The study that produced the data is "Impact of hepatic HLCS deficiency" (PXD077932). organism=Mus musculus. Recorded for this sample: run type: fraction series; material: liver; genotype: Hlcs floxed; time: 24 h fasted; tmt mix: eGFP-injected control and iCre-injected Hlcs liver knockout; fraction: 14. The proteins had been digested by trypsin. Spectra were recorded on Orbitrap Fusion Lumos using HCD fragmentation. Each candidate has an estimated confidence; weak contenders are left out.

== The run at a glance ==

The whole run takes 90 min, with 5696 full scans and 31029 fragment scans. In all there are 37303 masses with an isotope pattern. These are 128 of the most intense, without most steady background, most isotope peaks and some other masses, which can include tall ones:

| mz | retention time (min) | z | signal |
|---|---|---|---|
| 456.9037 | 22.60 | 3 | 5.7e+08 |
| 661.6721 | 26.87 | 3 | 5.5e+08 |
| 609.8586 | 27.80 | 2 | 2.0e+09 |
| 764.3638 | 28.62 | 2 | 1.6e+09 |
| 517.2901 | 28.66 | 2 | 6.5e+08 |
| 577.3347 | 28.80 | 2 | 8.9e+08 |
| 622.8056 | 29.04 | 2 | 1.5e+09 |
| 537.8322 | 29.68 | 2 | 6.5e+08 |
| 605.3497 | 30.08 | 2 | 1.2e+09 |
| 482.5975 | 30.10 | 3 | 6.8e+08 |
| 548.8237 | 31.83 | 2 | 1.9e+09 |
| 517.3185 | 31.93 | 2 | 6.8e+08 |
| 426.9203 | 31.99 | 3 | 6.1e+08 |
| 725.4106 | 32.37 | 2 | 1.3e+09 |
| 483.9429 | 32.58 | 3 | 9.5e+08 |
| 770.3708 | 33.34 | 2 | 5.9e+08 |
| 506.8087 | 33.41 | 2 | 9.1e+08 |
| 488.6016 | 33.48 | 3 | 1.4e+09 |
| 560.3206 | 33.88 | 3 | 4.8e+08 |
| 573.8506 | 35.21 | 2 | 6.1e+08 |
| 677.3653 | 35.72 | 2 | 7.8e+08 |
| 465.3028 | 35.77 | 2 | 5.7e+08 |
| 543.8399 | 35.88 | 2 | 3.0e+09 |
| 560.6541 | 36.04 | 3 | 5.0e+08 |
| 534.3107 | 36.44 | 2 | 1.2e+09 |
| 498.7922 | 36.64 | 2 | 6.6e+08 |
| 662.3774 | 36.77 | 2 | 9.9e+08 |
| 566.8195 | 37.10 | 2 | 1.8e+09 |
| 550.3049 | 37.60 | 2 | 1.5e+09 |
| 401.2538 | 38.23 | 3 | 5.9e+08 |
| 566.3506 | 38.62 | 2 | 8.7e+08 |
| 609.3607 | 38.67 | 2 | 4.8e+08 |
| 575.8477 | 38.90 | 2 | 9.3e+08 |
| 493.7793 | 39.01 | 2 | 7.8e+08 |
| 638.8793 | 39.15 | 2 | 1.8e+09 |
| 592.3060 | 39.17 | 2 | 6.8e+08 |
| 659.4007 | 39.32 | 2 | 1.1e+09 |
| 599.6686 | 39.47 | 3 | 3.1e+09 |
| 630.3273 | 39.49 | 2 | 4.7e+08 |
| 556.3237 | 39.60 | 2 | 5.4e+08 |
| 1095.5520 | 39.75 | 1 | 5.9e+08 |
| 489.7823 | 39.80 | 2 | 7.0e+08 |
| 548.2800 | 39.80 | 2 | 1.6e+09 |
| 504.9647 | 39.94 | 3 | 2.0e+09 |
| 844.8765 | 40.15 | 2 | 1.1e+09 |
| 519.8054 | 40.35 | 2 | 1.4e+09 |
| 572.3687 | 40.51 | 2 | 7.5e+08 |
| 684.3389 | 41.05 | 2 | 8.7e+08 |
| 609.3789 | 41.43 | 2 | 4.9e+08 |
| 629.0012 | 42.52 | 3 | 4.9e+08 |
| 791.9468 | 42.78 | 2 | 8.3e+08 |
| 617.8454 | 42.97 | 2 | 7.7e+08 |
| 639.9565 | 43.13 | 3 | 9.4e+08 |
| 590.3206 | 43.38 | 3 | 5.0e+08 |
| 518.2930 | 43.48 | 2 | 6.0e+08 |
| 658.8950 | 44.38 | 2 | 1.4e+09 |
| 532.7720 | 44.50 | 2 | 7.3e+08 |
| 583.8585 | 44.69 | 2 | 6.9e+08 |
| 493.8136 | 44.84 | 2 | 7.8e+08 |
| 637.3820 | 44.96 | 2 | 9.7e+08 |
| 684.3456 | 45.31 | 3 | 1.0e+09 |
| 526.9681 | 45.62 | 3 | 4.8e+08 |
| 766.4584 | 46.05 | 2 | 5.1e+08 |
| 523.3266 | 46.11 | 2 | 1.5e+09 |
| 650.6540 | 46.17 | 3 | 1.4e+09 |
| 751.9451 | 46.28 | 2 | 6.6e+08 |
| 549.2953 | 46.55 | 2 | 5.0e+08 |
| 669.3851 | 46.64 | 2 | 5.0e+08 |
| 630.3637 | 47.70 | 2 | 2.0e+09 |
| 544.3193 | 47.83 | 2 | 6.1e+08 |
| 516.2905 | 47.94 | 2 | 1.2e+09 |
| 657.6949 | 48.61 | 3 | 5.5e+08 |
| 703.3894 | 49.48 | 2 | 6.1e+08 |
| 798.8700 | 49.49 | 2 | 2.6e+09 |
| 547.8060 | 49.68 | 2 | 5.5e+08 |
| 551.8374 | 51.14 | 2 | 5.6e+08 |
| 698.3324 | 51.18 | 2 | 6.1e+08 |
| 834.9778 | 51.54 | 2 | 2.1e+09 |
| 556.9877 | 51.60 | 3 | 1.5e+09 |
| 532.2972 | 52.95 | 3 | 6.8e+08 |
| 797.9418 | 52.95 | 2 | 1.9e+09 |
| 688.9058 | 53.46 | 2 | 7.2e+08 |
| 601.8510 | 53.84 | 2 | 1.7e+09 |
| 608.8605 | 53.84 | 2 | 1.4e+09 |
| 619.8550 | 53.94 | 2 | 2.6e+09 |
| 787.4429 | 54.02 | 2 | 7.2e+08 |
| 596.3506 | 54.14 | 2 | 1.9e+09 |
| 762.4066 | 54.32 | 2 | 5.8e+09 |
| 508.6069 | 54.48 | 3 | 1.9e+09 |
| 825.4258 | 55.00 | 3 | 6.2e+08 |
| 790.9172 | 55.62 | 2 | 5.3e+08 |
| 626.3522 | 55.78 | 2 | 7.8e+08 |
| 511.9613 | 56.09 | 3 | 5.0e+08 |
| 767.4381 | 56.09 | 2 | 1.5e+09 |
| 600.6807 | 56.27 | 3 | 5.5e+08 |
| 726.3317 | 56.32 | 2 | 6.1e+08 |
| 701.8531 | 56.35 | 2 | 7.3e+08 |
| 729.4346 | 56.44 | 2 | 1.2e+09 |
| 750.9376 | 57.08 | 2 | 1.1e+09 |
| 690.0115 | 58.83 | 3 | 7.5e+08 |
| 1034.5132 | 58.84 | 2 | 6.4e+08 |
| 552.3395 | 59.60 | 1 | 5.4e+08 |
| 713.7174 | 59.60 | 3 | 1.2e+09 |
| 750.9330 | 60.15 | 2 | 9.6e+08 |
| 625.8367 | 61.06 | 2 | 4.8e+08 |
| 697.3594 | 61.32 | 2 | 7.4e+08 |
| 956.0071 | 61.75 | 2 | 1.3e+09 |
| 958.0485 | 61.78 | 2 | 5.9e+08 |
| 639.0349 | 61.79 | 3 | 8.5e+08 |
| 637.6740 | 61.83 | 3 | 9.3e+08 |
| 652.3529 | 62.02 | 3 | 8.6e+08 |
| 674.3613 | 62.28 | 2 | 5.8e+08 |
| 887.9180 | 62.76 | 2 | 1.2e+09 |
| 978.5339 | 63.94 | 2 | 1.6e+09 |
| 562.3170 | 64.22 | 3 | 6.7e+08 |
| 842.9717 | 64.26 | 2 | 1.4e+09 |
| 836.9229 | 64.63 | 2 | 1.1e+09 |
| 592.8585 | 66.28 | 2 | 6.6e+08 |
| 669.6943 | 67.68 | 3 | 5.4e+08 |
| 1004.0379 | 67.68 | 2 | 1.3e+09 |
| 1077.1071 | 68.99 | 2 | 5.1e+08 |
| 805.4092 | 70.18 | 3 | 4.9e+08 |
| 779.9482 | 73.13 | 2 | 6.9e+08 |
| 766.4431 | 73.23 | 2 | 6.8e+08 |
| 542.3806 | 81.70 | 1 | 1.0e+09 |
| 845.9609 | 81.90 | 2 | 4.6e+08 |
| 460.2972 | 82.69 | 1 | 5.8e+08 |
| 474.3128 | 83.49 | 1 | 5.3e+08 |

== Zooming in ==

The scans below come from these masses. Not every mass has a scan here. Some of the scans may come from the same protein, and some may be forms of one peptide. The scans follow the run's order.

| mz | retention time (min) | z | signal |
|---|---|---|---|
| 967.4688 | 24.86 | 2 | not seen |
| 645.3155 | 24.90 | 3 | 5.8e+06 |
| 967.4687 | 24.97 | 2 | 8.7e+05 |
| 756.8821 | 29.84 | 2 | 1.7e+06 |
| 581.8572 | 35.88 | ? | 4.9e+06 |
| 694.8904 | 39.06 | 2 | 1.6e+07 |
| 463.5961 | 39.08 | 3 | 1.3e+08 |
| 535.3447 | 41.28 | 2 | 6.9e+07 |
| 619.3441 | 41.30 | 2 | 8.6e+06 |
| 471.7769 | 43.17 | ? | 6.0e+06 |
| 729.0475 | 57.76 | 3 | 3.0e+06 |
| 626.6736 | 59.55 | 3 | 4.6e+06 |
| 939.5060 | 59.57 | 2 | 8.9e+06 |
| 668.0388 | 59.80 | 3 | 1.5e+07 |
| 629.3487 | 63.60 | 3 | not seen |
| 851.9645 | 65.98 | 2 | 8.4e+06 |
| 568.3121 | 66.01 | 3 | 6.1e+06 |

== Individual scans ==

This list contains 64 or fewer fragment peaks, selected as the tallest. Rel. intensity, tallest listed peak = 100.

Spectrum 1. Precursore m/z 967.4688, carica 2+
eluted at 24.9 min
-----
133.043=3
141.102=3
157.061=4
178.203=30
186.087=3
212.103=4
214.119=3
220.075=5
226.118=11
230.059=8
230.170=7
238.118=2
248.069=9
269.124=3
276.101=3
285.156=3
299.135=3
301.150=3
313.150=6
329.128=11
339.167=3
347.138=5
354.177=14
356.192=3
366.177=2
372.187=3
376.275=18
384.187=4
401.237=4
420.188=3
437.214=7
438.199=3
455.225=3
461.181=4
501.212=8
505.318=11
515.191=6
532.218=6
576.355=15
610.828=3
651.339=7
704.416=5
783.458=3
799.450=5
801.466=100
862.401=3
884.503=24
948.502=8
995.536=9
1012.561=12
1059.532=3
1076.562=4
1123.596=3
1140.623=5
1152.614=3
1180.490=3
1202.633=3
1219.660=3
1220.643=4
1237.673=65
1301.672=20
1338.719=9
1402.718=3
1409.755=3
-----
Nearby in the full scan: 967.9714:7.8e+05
Labelled peaks: 376.275 [y1]; 505.318 [y2]; 576.355 [y3]; 704.416 [y4]; 801.466 [y5]; 948.502 [y6]; 1076.562 [y7]; 1301.672 [y9]; 651.339 [y9++]; 1402.718 [y10]; 248.069 [b2]; 347.138 [b3]; 461.181 [b4]; 532.218 [b5]; 783.458 [y5-H2O]; 884.503 [y6-CH4SO]; 1012.561 [y7-CH4SO]; 1059.532 [y7-NH3]; 1140.623 [y8-CH4SO]; 1237.673 [y9-CH4SO]; 1338.719 [y10-CH4SO]; 1409.755 [y11-CH4SO]; 230.059 [b2-H2O]; 329.128 [b3-H2O]; 515.191 [b5-NH3]; 133.043 [a1]; 220.075 [a2]; 186.087 [int NA]; 214.119 [int VN]; 226.118 [int PQ]; 276.101 [int QM(ox)]; 285.156 [int VNA]; 301.150 [int SVN]; 354.177 [int PQQ]; 372.187 [int SVNA]; 384.187 [int NATP]; 455.225 [int TPQQ]; 501.212 [int PQQM(ox)]; 230.170 [whole tag]
Best match: C(cam)SVNATPQQM(ox)PQAEK(tmt)
Assignment confidence: 99%
Source protein: Presequence protease, mitochondrial (Pitrm1, Q8K411)

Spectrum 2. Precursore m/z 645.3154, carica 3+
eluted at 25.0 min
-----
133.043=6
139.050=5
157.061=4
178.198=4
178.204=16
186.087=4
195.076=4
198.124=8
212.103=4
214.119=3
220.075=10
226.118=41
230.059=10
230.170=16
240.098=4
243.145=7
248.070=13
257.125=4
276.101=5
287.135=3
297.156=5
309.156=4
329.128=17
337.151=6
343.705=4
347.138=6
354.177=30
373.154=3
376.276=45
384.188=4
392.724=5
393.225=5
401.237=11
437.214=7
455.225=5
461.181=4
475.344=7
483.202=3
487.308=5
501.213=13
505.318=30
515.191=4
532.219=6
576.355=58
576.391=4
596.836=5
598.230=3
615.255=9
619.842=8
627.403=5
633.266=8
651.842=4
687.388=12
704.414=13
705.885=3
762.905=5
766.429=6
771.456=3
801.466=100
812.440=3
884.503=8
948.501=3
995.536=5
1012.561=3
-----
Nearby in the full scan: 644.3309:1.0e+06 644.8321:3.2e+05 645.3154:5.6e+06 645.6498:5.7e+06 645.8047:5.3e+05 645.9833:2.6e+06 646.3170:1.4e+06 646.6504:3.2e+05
The same neutral mass as scan 1, at another charge and at about the same time. Recurring here: that scan's b4, b5, y1, y2, y3, y4, y5 and y6.
Labelled peaks: 376.276 [y1]; 505.318 [y2]; 576.355 [y3]; 704.414 [y4]; 801.466 [y5]; 401.237 [y5++]; 948.501 [y6]; 248.070 [b2]; 347.138 [b3]; 461.181 [b4]; 532.219 [b5]; 633.266 [b6]; 487.308 [y2-H2O]; 687.388 [y4-NH3]; 343.705 [y4-H2O++]; 392.724 [y5-NH3++]; 884.503 [y6-CH4SO]; 1012.561 [y7-CH4SO]; 230.059 [b2-H2O]; 329.128 [b3-H2O]; 515.191 [b5-NH3]; 615.255 [b6-H2O]; 133.043 [a1]; 220.075 [a2]; 186.087 [int NA]; 198.124 [int PQ-CO]; 214.119 [int VN]; 226.118 [int PQ]; 257.125 [int QQ]; 276.101 [int QM(ox)]; 287.135 [int NAT]; 297.156 [int PQA]; 354.177 [int PQQ]; 373.154 [int QM(ox)P]; 384.188 [int NATP]; 455.225 [int TPQQ]; 501.213 [int PQQM(ox)]; 230.170 [whole tag]
Best match: C(cam)SVNATPQQM(ox)PQAEK(tmt)
Assignment confidence: 98%
Source protein: Presequence protease, mitochondrial (Pitrm1, Q8K411)

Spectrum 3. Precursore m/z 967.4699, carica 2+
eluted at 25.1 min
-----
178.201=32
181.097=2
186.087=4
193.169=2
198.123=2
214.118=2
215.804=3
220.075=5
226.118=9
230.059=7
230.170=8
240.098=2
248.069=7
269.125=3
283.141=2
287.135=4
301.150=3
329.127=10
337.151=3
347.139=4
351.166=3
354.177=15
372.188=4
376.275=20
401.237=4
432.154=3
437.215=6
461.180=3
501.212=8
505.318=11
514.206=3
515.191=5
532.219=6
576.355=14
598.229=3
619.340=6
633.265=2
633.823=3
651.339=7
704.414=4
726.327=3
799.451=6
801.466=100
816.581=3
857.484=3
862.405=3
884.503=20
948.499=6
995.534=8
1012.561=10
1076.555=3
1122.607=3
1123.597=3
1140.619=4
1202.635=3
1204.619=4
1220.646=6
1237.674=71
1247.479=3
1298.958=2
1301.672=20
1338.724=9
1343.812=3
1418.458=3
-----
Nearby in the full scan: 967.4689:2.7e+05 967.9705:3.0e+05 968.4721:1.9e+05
The same neutral mass as scan 2, at another charge and at about the same time. The peaks in common include scan 2's b5, b6, y1, y2, y3, y4, y5 and y6.
Labelled peaks: 376.275 [y1]; 505.318 [y2]; 576.355 [y3]; 704.414 [y4]; 801.466 [y5]; 948.499 [y6]; 1076.555 [y7]; 1204.619 [y8]; 1301.672 [y9]; 651.339 [y9++]; 248.069 [b2]; 347.139 [b3]; 461.180 [b4]; 532.219 [b5]; 633.265 [b6]; 884.503 [y6-CH4SO]; 1012.561 [y7-CH4SO]; 1140.619 [y8-CH4SO]; 1237.674 [y9-CH4SO]; 619.340 [y9-CH4SO++]; 1338.724 [y10-CH4SO]; 230.059 [b2-H2O]; 329.127 [b3-H2O]; 514.206 [b5-H2O]; 515.191 [b5-NH3]; 220.075 [a2]; 186.087 [int NA]; 198.123 [int PQ-CO]; 214.118 [int VN]; 226.118 [int PQ]; 269.125 [int NAT-H2O]; 283.141 [int SVN-H2O]; 287.135 [int NAT]; 301.150 [int SVN]; 354.177 [int PQQ]; 372.188 [int SVNA]; 501.212 [int PQQM(ox)]; 726.327 [int PQQM(ox)PQ]; 230.170 [whole tag]
Best match: C(cam)SVNATPQQM(ox)PQAEK(tmt)
Assignment confidence: 99%
Source protein: Presequence protease, mitochondrial (Pitrm1, Q8K411)

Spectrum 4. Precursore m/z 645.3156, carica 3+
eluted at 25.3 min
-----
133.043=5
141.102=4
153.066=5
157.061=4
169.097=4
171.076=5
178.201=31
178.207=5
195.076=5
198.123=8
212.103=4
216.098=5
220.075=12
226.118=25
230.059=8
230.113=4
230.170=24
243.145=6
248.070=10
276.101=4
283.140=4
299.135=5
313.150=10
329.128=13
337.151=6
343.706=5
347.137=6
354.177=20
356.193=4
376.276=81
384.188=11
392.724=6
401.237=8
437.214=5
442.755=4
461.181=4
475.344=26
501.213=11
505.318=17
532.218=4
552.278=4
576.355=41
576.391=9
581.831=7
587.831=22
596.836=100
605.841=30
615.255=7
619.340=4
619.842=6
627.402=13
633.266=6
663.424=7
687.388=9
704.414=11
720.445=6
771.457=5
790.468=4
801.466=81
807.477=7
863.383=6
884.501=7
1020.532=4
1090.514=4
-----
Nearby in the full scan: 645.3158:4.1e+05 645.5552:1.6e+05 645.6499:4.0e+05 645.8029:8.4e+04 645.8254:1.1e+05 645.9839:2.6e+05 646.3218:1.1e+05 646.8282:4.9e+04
The same neutral mass as scan 3, at another charge and at about the same time. Shared peaks include that scan's b4, b5, b6, y1, y2, y3, y4 and y5.
Labelled peaks: 376.276 [y1]; 505.318 [y2]; 576.355 [y3]; 704.414 [y4]; 801.466 [y5]; 401.237 [y5++]; 248.070 [b2]; 347.137 [b3]; 461.181 [b4]; 532.218 [b5]; 633.266 [b6]; 687.388 [y4-NH3]; 343.706 [y4-H2O++]; 392.724 [y5-NH3++]; 884.501 [y6-CH4SO]; 230.059 [b2-H2O]; 329.128 [b3-H2O]; 615.255 [b6-H2O]; 133.043 [a1]; 220.075 [a2]; 198.123 [int PQ-CO]; 226.118 [int PQ]; 276.101 [int QM(ox)]; 354.177 [int PQQ]; 384.188 [int NATP]; 501.213 [int PQQM(ox)]; 230.170 [whole tag]
Best match: C(cam)SVNATPQQM(ox)PQAEK(tmt)
Assignment confidence: 95%
Source protein: Presequence protease, mitochondrial (Pitrm1, Q8K411)

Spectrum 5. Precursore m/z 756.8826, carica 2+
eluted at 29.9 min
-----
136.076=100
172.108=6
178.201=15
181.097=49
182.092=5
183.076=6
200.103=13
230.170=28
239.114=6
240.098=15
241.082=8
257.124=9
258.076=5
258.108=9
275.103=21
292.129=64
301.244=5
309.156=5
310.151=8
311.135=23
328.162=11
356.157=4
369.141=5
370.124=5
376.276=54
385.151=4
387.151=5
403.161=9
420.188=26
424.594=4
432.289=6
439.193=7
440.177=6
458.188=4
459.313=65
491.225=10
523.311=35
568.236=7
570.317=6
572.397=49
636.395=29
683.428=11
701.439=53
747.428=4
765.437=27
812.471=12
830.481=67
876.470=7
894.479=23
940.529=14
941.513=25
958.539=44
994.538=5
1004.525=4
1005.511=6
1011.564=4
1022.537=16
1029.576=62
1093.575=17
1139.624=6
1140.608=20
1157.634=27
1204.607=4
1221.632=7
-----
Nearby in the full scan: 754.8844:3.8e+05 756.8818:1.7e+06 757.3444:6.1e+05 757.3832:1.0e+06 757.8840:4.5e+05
Labelled peaks: 376.276 [y1]; 523.311 [y2]; 636.395 [y3]; 765.437 [y4]; 894.479 [y5]; 1022.537 [y6]; 1093.575 [y7]; 1221.632 [y8]; 292.129 [b2]; 420.188 [b3]; 491.225 [b4]; 459.313 [y2-CH4SO]; 572.397 [y3-CH4SO]; 701.439 [y4-CH4SO]; 747.428 [y4-H2O]; 830.481 [y5-CH4SO]; 876.470 [y5-H2O]; 958.539 [y6-CH4SO]; 1004.525 [y6-H2O]; 1005.511 [y6-NH3]; 1029.576 [y7-CH4SO]; 1157.634 [y8-CH4SO]; 1204.607 [y8-NH3]; 275.103 [b2-NH3]; 403.161 [b3-NH3]; 328.162 [int QQA]; 369.141 [int QEE-H2O]; 387.151 [int QEE]; 458.188 [int AQEE]; 136.076 [immonium Y]; 230.170 [whole tag]
Best match: YQQAQEEIM(ox)K(tmt)
Assignment confidence: 99%
Source protein: Ankycorbin (Rai14, Q9EP71)

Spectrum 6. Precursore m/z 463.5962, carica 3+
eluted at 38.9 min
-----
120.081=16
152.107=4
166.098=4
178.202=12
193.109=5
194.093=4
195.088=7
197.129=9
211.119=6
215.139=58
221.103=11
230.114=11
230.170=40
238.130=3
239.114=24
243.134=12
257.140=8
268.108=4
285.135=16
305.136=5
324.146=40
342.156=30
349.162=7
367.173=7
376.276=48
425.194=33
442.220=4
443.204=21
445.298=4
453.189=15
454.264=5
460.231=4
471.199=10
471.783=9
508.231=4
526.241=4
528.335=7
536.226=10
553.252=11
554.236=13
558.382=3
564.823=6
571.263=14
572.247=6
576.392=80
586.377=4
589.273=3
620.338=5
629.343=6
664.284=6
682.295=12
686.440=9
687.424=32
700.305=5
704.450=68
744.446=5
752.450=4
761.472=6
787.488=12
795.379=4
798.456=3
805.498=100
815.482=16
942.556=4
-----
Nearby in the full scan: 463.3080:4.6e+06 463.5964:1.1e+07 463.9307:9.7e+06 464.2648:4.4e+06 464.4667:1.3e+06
Labelled peaks: 376.276 [y1]; 576.392 [y3]; 704.450 [y4]; 805.498 [y5]; 942.556 [y6]; 471.783 [y6++]; 243.134 [b2]; 445.298 [y2-H2O]; 558.382 [y3-H2O]; 686.440 [y4-H2O]; 687.424 [y4-NH3]; 787.488 [y5-H2O]; 564.823 [y8-H2O++]; 629.343 [y9-H2O++]; 795.379 [b7-H2O]; 215.139 [a2]; 211.119 [int HT-CO]; 221.103 [int HT-H2O]; 230.114 [int TQ]; 239.114 [int HT]; 257.140 [int FH-CO]; 285.135 [int FH]; 342.156 [int GFH]; 349.162 [int HTQ-H2O]; 367.173 [int HTQ]; 443.204 [int GFHT]; 471.199 [int EGFH]; 120.081 [immonium F]; 230.170 [whole tag]
Best match: LEGFHTQISK(tmt)
Assignment confidence: 99%
Source protein: Proteasome activator complex subunit 1 (Psme1, P97371)

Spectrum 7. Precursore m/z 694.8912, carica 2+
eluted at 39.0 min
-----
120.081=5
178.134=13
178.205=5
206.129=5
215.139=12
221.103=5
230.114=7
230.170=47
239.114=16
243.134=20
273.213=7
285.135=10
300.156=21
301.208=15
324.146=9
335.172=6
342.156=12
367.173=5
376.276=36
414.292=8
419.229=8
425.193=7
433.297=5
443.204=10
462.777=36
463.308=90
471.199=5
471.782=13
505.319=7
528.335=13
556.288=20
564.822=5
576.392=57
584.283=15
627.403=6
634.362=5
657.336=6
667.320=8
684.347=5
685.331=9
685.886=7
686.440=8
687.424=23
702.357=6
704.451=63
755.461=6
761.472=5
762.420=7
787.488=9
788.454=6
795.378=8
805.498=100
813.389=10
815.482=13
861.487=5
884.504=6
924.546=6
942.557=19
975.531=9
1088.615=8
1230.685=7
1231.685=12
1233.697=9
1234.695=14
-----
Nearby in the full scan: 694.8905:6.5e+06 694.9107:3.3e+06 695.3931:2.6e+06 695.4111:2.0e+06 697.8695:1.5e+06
Same neutral mass as scan 6, at another charge and at about the same time. Shared peaks include that scan's b2, y1, y3, y4, y5, y6 and y6++.
Labelled peaks: 376.276 [y1]; 463.308 [y2]; 576.392 [y3]; 704.451 [y4]; 805.498 [y5]; 942.557 [y6]; 471.782 [y6++]; 243.134 [b2]; 300.156 [b3]; 584.283 [b5]; 685.331 [b6]; 813.389 [b7]; 686.440 [y4-H2O]; 687.424 [y4-NH3]; 787.488 [y5-H2O]; 924.546 [y6-H2O]; 462.777 [y6-H2O++]; 564.822 [y8-H2O++]; 667.320 [b6-H2O]; 795.378 [b7-H2O]; 215.139 [a2]; 556.288 [a5]; 657.336 [a6]; 685.886 [parent-H2O++]; 221.103 [int HT-H2O]; 230.114 [int TQ]; 239.114 [int HT]; 285.135 [int FH]; 342.156 [int GFH]; 367.173 [int HTQ]; 443.204 [int GFHT]; 471.199 [int EGFH]; 120.081 [immonium F]; 230.170 [whole tag]
Best match: LEGFHTQISK(tmt)
Assignment confidence: 99%
Source protein: Proteasome activator complex subunit 1 (Psme1, P97371)

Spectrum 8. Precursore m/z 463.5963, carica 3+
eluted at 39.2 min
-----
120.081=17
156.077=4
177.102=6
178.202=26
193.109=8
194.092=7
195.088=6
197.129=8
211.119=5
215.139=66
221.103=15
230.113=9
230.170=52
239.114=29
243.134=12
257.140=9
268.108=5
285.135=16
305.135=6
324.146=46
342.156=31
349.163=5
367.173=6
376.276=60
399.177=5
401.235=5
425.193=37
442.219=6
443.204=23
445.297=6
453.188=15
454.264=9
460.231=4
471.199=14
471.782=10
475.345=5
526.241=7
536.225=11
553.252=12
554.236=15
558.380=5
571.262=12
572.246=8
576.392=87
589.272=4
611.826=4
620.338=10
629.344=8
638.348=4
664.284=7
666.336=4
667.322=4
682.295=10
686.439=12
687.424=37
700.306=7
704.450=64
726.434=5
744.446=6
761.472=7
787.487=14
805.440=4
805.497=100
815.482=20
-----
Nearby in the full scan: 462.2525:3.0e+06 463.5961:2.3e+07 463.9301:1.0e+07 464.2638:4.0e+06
The same precursor as scan 6 and at about the same time. Shared peaks include that scan's b2, y1, y3, y4, y5 and y6++.
Labelled peaks: 376.276 [y1]; 576.392 [y3]; 704.450 [y4]; 805.497 [y5]; 471.782 [y6++]; 638.348 [y9++]; 243.134 [b2]; 445.297 [y2-H2O]; 558.380 [y3-H2O]; 686.439 [y4-H2O]; 687.424 [y4-NH3]; 787.487 [y5-H2O]; 629.344 [y9-H2O++]; 667.322 [b6-H2O]; 215.139 [a2]; 211.119 [int HT-CO]; 221.103 [int HT-H2O]; 230.113 [int TQ]; 239.114 [int HT]; 257.140 [int FH-CO]; 285.135 [int FH]; 342.156 [int GFH]; 349.163 [int HTQ-H2O]; 367.173 [int HTQ]; 443.204 [int GFHT]; 471.199 [int EGFH]; 120.081 [immonium F]; 230.170 [whole tag]
Best match: LEGFHTQISK(tmt)
Assignment confidence: 99%
Source protein: Proteasome activator complex subunit 1 (Psme1, P97371)

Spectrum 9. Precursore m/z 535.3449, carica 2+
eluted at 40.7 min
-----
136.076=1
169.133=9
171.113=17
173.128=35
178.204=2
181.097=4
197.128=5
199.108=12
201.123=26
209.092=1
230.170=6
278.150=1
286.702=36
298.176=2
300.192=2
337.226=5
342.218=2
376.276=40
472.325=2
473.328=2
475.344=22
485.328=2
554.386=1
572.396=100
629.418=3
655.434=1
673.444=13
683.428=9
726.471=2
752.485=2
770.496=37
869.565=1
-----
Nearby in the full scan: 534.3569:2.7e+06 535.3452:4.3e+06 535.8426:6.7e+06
Labelled peaks: 376.276 [y1]; 475.344 [y2]; 572.396 [y3]; 673.444 [y4]; 337.226 [y4++]; 770.496 [y5]; 869.565 [y6]; 201.123 [b2]; 300.192 [b3]; 554.386 [y3-H2O]; 655.434 [y4-H2O]; 752.485 [y5-H2O]; 173.128 [a2]; 169.133 [int VP-CO]; 171.113 [int PT-CO]; 181.097 [int PT-H2O]; 197.128 [int VP]; 199.108 [int PT]; 298.176 [int VPT]; 230.170 [whole tag]
Best match: SIVPTPVK(tmt)
Assignment confidence: 99%
Source protein: Hydroxymethylglutaryl-CoA lyase, mitochondrial (Hmgcl, P38060)

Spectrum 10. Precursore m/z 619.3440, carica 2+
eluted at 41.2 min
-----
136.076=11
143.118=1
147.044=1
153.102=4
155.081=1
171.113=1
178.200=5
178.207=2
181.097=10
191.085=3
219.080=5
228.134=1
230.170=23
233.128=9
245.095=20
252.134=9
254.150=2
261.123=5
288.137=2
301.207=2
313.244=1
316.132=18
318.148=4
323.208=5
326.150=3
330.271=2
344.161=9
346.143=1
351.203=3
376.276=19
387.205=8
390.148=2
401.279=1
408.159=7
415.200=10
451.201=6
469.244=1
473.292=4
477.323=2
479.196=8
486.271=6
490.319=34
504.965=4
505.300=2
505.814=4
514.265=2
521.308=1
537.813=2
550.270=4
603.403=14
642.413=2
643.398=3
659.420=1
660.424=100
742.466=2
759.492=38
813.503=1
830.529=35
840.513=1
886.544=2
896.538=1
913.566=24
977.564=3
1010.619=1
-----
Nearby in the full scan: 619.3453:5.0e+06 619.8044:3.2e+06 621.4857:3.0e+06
Labelled peaks: 376.276 [y1]; 490.319 [y2]; 603.403 [y3]; 660.424 [y4]; 759.492 [y5]; 830.529 [y6]; 977.564 [y7]; 537.813 [y8++]; 261.123 [b2]; 408.159 [b3]; 479.196 [b4]; 473.292 [y2-NH3]; 642.413 [y4-H2O]; 643.398 [y4-NH3]; 742.466 [y5-NH3]; 813.503 [y6-NH3]; 913.566 [y7-CH4SO]; 1010.619 [y8-CH4SO]; 505.814 [y8-CH4SO++]; 344.161 [b3-CH4SO]; 390.148 [b3-H2O]; 415.200 [b4-CH4SO]; 514.265 [b5-CH4SO]; 233.128 [a2]; 451.201 [a4]; 143.118 [int AV-CO]; 171.113 [int AV]; 191.085 [int M(ox)A-CO]; 219.080 [int M(ox)A]; 228.134 [int LN]; 245.095 [int PM(ox)]; 316.132 [int PM(ox)A]; 318.148 [int M(ox)AV]; 136.076 [immonium Y]; 230.170 [whole tag]
Best match: YPM(ox)AVGLNK(tmt)
Assignment confidence: 99%
Source protein: Large ribosomal subunit protein eL36 (Rpl36, P47964)

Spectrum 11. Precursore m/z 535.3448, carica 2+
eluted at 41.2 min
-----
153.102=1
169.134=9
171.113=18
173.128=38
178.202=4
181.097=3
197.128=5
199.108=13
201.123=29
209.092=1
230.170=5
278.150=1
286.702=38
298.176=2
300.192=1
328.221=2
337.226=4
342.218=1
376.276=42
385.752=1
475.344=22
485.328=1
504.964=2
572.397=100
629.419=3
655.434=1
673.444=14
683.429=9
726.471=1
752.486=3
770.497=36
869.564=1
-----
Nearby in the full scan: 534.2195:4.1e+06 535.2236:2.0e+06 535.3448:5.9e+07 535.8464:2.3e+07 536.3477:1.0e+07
The same precursor as scan 9. Shared peaks include that scan's b3, y1, y2, y3, y4, y4++, y5 and y6.
Labelled peaks: 376.276 [y1]; 475.344 [y2]; 572.397 [y3]; 673.444 [y4]; 337.226 [y4++]; 770.497 [y5]; 385.752 [y5++]; 869.564 [y6]; 201.123 [b2]; 300.192 [b3]; 655.434 [y4-H2O]; 328.221 [y4-H2O++]; 752.486 [y5-H2O]; 173.128 [a2]; 169.134 [int VP-CO]; 171.113 [int PT-CO]; 181.097 [int PT-H2O]; 197.128 [int VP]; 199.108 [int PT]; 298.176 [int VPT]; 230.170 [whole tag]
Best match: SIVPTPVK(tmt)
Assignment confidence: 99%
Source protein: Hydroxymethylglutaryl-CoA lyase, mitochondrial (Hmgcl, P38060)

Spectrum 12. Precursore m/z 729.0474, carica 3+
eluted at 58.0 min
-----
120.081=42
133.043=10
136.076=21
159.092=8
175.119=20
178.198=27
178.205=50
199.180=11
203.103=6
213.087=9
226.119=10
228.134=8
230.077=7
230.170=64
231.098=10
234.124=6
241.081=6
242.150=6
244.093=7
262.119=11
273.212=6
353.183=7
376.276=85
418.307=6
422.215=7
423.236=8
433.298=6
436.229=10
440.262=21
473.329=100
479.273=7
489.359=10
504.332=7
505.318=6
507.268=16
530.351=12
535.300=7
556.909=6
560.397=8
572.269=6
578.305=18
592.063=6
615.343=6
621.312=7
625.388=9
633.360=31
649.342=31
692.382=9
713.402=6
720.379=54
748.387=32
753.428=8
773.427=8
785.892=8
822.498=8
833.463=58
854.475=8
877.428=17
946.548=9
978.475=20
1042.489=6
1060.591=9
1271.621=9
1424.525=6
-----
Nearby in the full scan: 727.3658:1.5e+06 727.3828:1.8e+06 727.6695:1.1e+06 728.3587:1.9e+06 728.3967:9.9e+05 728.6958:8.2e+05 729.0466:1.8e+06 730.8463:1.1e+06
Labelled peaks: 376.276 [y1]; 473.329 [y2]; 633.360 [y3]; 748.387 [y4]; 877.428 [y5]; 978.475 [y6]; 228.134 [b2]; 436.229 [b4]; 507.268 [b5]; 578.305 [b6]; 649.342 [b7]; 720.379 [b8]; 833.463 [b9]; 946.548 [b10]; 1060.591 [b11]; 479.273 [a5]; 692.382 [a8]; 203.103 [int TE-CO]; 213.087 [int TE-H2O]; 231.098 [int TE]; 234.124 [int NF-CO]; 262.119 [int NF]; 120.081 [immonium F]; 133.043 [immonium C(cam)]; 230.170 [whole tag]
Best match: VQAHAAAALINFTEDC(cam)PK(tmt)
Assignment confidence: 99%
Source protein: Importin-5 (Ipo5, Q8BKC5)

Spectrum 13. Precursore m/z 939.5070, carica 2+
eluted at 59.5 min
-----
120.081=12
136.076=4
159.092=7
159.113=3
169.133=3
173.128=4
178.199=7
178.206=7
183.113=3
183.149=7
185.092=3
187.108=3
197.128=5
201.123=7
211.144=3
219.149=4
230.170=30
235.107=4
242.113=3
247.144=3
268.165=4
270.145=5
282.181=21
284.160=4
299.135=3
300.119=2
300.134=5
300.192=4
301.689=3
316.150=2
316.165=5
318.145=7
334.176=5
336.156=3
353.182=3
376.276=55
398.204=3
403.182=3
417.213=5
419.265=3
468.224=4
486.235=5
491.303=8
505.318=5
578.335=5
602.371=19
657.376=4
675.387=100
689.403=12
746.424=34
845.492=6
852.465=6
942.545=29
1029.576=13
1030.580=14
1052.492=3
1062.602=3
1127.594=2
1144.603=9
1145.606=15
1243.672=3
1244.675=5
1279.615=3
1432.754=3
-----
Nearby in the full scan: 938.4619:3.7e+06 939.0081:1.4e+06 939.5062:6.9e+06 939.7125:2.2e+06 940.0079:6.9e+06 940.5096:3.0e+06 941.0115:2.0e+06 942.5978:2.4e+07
Labelled peaks: 376.276 [y1]; 491.303 [y2]; 578.335 [y3]; 675.387 [y4]; 746.424 [y5]; 845.492 [y6]; 942.545 [y7]; 1029.576 [y8]; 1144.603 [y9]; 1243.672 [y10]; 201.123 [b2]; 300.192 [b3]; 657.376 [y4-H2O]; 183.113 [b2-H2O]; 282.181 [b3-H2O]; 173.128 [a2]; 159.113 [int SV-CO]; 169.133 [int PV-CO]; 185.092 [int SP]; 187.108 [int SV]; 197.128 [int PV]; 219.149 [int VF-CO]; 235.107 [int FS]; 247.144 [int VF]; 268.165 [int PVA]; 284.160 [int SPV]; 300.119 [int DSP]; 316.150 [int TVD]; 316.165 [int SVF-H2O]; 318.145 [int FST-H2O]; 334.176 [int SVF]; 336.156 [int FST]; 403.182 [int STVD]; 120.081 [immonium F]; 230.170 [whole tag]; 1030.580 [y8 isotope]
Best match: LSVFSTVDSPVAPSDK(tmt)
Assignment confidence: 99%
Source protein: Presequence protease, mitochondrial (Pitrm1, Q8K411)

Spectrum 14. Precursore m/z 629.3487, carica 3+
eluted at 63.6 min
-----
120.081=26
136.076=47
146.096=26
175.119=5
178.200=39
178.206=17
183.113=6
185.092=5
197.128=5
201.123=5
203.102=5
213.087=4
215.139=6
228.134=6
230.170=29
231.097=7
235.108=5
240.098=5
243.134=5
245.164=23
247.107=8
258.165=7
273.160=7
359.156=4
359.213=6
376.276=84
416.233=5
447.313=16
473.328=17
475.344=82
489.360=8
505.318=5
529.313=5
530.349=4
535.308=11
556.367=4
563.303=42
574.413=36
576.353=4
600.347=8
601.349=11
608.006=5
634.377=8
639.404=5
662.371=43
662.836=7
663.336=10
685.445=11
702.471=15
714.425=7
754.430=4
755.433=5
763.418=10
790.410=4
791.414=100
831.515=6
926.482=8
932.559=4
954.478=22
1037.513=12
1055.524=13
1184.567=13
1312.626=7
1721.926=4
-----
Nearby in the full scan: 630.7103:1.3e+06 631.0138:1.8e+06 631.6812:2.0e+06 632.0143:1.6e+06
Labelled peaks: 376.276 [y1]; 475.344 [y2]; 574.413 [y3]; 702.471 [y4]; 831.515 [y5]; 932.559 [y6]; 359.213 [b1]; 416.233 [b2]; 563.303 [b3]; 662.371 [b4]; 791.414 [b5]; 954.478 [b6]; 1055.524 [b7]; 1184.567 [b8]; 1312.626 [b9]; 685.445 [y4-NH3]; 1037.513 [b7-H2O]; 535.308 [a3]; 634.377 [a4]; 763.418 [a5]; 926.482 [a6]; 203.102 [int TE-CO]; 213.087 [int TE-H2O]; 228.134 [int QV]; 231.097 [int TE]; 359.156 [int TEQ]; 120.081 [immonium F]; 136.076 [immonium Y]; 230.170 [whole tag]
Best match: (tmt)-EGFVEYTEQVVK(tmt)
Assignment confidence: 99%
Source protein: Importin-5 (Ipo5, Q8BKC5) (or a close relative)

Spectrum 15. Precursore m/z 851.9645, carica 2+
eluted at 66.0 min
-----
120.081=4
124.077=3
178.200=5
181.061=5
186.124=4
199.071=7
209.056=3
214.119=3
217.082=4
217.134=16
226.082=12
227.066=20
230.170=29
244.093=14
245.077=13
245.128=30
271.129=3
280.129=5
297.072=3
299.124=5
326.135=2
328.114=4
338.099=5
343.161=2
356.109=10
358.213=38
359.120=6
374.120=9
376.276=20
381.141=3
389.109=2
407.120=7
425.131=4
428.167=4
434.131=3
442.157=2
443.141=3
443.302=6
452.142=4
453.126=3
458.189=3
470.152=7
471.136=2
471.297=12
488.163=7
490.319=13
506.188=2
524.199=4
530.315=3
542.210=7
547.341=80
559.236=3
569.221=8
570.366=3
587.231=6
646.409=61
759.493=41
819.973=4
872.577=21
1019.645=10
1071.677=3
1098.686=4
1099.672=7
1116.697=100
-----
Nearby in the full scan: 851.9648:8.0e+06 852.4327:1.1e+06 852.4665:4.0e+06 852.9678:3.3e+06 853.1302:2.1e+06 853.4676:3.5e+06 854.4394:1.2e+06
Labelled peaks: 376.276 [y1]; 490.319 [y2]; 547.341 [y3]; 646.409 [y4]; 759.493 [y5]; 872.577 [y6]; 1019.645 [y7]; 1116.697 [y8]; 245.077 [b2]; 374.120 [b3]; 488.163 [b4]; 587.231 [b5]; 530.315 [y3-NH3]; 1099.672 [y8-NH3]; 227.066 [b2-H2O]; 356.109 [b3-H2O]; 470.152 [b4-H2O]; 471.136 [b4-NH3]; 569.221 [b5-H2O]; 217.082 [a2]; 559.236 [a5]; 186.124 [int NV-CO]; 214.119 [int NV]; 217.134 [int PF-CO]; 226.082 [int EN-H2O]; 244.093 [int EN]; 245.128 [int PF]; 343.161 [int ENV]; 358.213 [int PFL]; 359.120 [int DEN]; 458.189 [int DENV]; 471.297 [int PFLL]; 570.366 [int PFLLV]; 120.081 [immonium F]; 230.170 [whole tag]
Best match: EDENVPFLLVGNK(tmt)
Assignment confidence: 99%
Source protein: Ras-related protein Ral-A (Rala, P63321)

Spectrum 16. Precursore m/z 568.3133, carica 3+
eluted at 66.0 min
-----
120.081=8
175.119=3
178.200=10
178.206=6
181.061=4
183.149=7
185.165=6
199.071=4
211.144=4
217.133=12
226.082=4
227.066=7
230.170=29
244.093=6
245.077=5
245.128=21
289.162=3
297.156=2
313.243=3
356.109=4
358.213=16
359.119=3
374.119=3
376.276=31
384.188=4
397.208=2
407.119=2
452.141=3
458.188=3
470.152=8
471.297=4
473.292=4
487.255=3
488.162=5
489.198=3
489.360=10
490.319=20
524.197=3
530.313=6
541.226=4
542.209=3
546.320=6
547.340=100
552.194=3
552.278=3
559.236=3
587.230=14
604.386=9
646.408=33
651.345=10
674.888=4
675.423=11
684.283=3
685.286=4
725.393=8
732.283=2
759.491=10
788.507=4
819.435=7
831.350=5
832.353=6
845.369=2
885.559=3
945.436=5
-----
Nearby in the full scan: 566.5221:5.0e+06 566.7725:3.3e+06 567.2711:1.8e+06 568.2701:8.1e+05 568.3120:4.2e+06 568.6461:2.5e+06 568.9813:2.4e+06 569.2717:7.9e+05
Same neutral mass as scan 15, in a different charge state and at about the same time. The peaks in common include that scan's b3, b4, b5, y1, y2, y3, y4 and y5.
Labelled peaks: 376.276 [y1]; 490.319 [y2]; 547.340 [y3]; 646.408 [y4]; 759.491 [y5]; 245.077 [b2]; 374.119 [b3]; 488.162 [b4]; 587.230 [b5]; 684.283 [b6]; 831.350 [b7]; 473.292 [y2-NH3]; 530.313 [y3-NH3]; 227.066 [b2-H2O]; 356.109 [b3-H2O]; 470.152 [b4-H2O]; 559.236 [a5]; 217.133 [int PF-CO]; 226.082 [int EN-H2O]; 244.093 [int EN]; 245.128 [int PF]; 358.213 [int PFL]; 359.119 [int DEN]; 458.188 [int DENV]; 471.297 [int PFLL]; 120.081 [immonium F]; 230.170 [whole tag]
Best match: EDENVPFLLVGNK(tmt)
Assignment confidence: 99%
Source protein: Ras-related protein Ral-A (Rala, P63321)

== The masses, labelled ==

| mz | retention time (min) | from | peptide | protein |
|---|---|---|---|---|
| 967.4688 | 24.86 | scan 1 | C(cam)SVNATPQQM(ox)PQAEK(tmt) | Pitrm1 |
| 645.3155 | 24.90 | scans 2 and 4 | C(cam)SVNATPQQM(ox)PQAEK(tmt) | Pitrm1 |
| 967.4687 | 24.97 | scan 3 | C(cam)SVNATPQQM(ox)PQAEK(tmt) | Pitrm1 |
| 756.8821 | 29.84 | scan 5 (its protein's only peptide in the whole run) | YQQAQEEIM(ox)K(tmt) | Rai14 (rests on one peptide) |
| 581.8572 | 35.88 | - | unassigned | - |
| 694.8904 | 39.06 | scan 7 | LEGFHTQISK(tmt) | Psme1 |
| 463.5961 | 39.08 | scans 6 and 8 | LEGFHTQISK(tmt) | Psme1 |
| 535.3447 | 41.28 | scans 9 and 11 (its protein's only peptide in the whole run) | SIVPTPVK(tmt) | Hmgcl (rests on one peptide) |
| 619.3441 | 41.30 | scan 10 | YPM(ox)AVGLNK(tmt) | Rpl36 |
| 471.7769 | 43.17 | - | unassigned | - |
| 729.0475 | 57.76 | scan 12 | VQAHAAAALINFTEDC(cam)PK(tmt) | Ipo5 |
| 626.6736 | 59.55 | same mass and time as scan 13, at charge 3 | LSVFSTVDSPVAPSDK(tmt) | Pitrm1 |
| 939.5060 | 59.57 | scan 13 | LSVFSTVDSPVAPSDK(tmt) | Pitrm1 |
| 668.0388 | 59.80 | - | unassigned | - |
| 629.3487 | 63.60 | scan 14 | (tmt)-EGFVEYTEQVVK(tmt) | Ipo5 (or a close relative) |
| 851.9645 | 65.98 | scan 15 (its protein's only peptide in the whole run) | EDENVPFLLVGNK(tmt) | Rala (rests on one peptide) |
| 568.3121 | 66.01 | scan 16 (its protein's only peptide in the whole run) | EDENVPFLLVGNK(tmt) | Rala (rests on one peptide) |

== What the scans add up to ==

- Scans 1, 2, 3, 4 and 13: 2 peptides of Presequence protease, mitochondrial (Pitrm1, Q8K411). These scans cover residues 780-794 and 956-971 of its 1036 residues.
- Scans 12 and 14: 2 peptides of Importin-5 (Ipo5, Q8BKC5). These scans cover residues 458-475 and 694-705 of its 1097 residues. 1 of the peptides could also come from a close relative.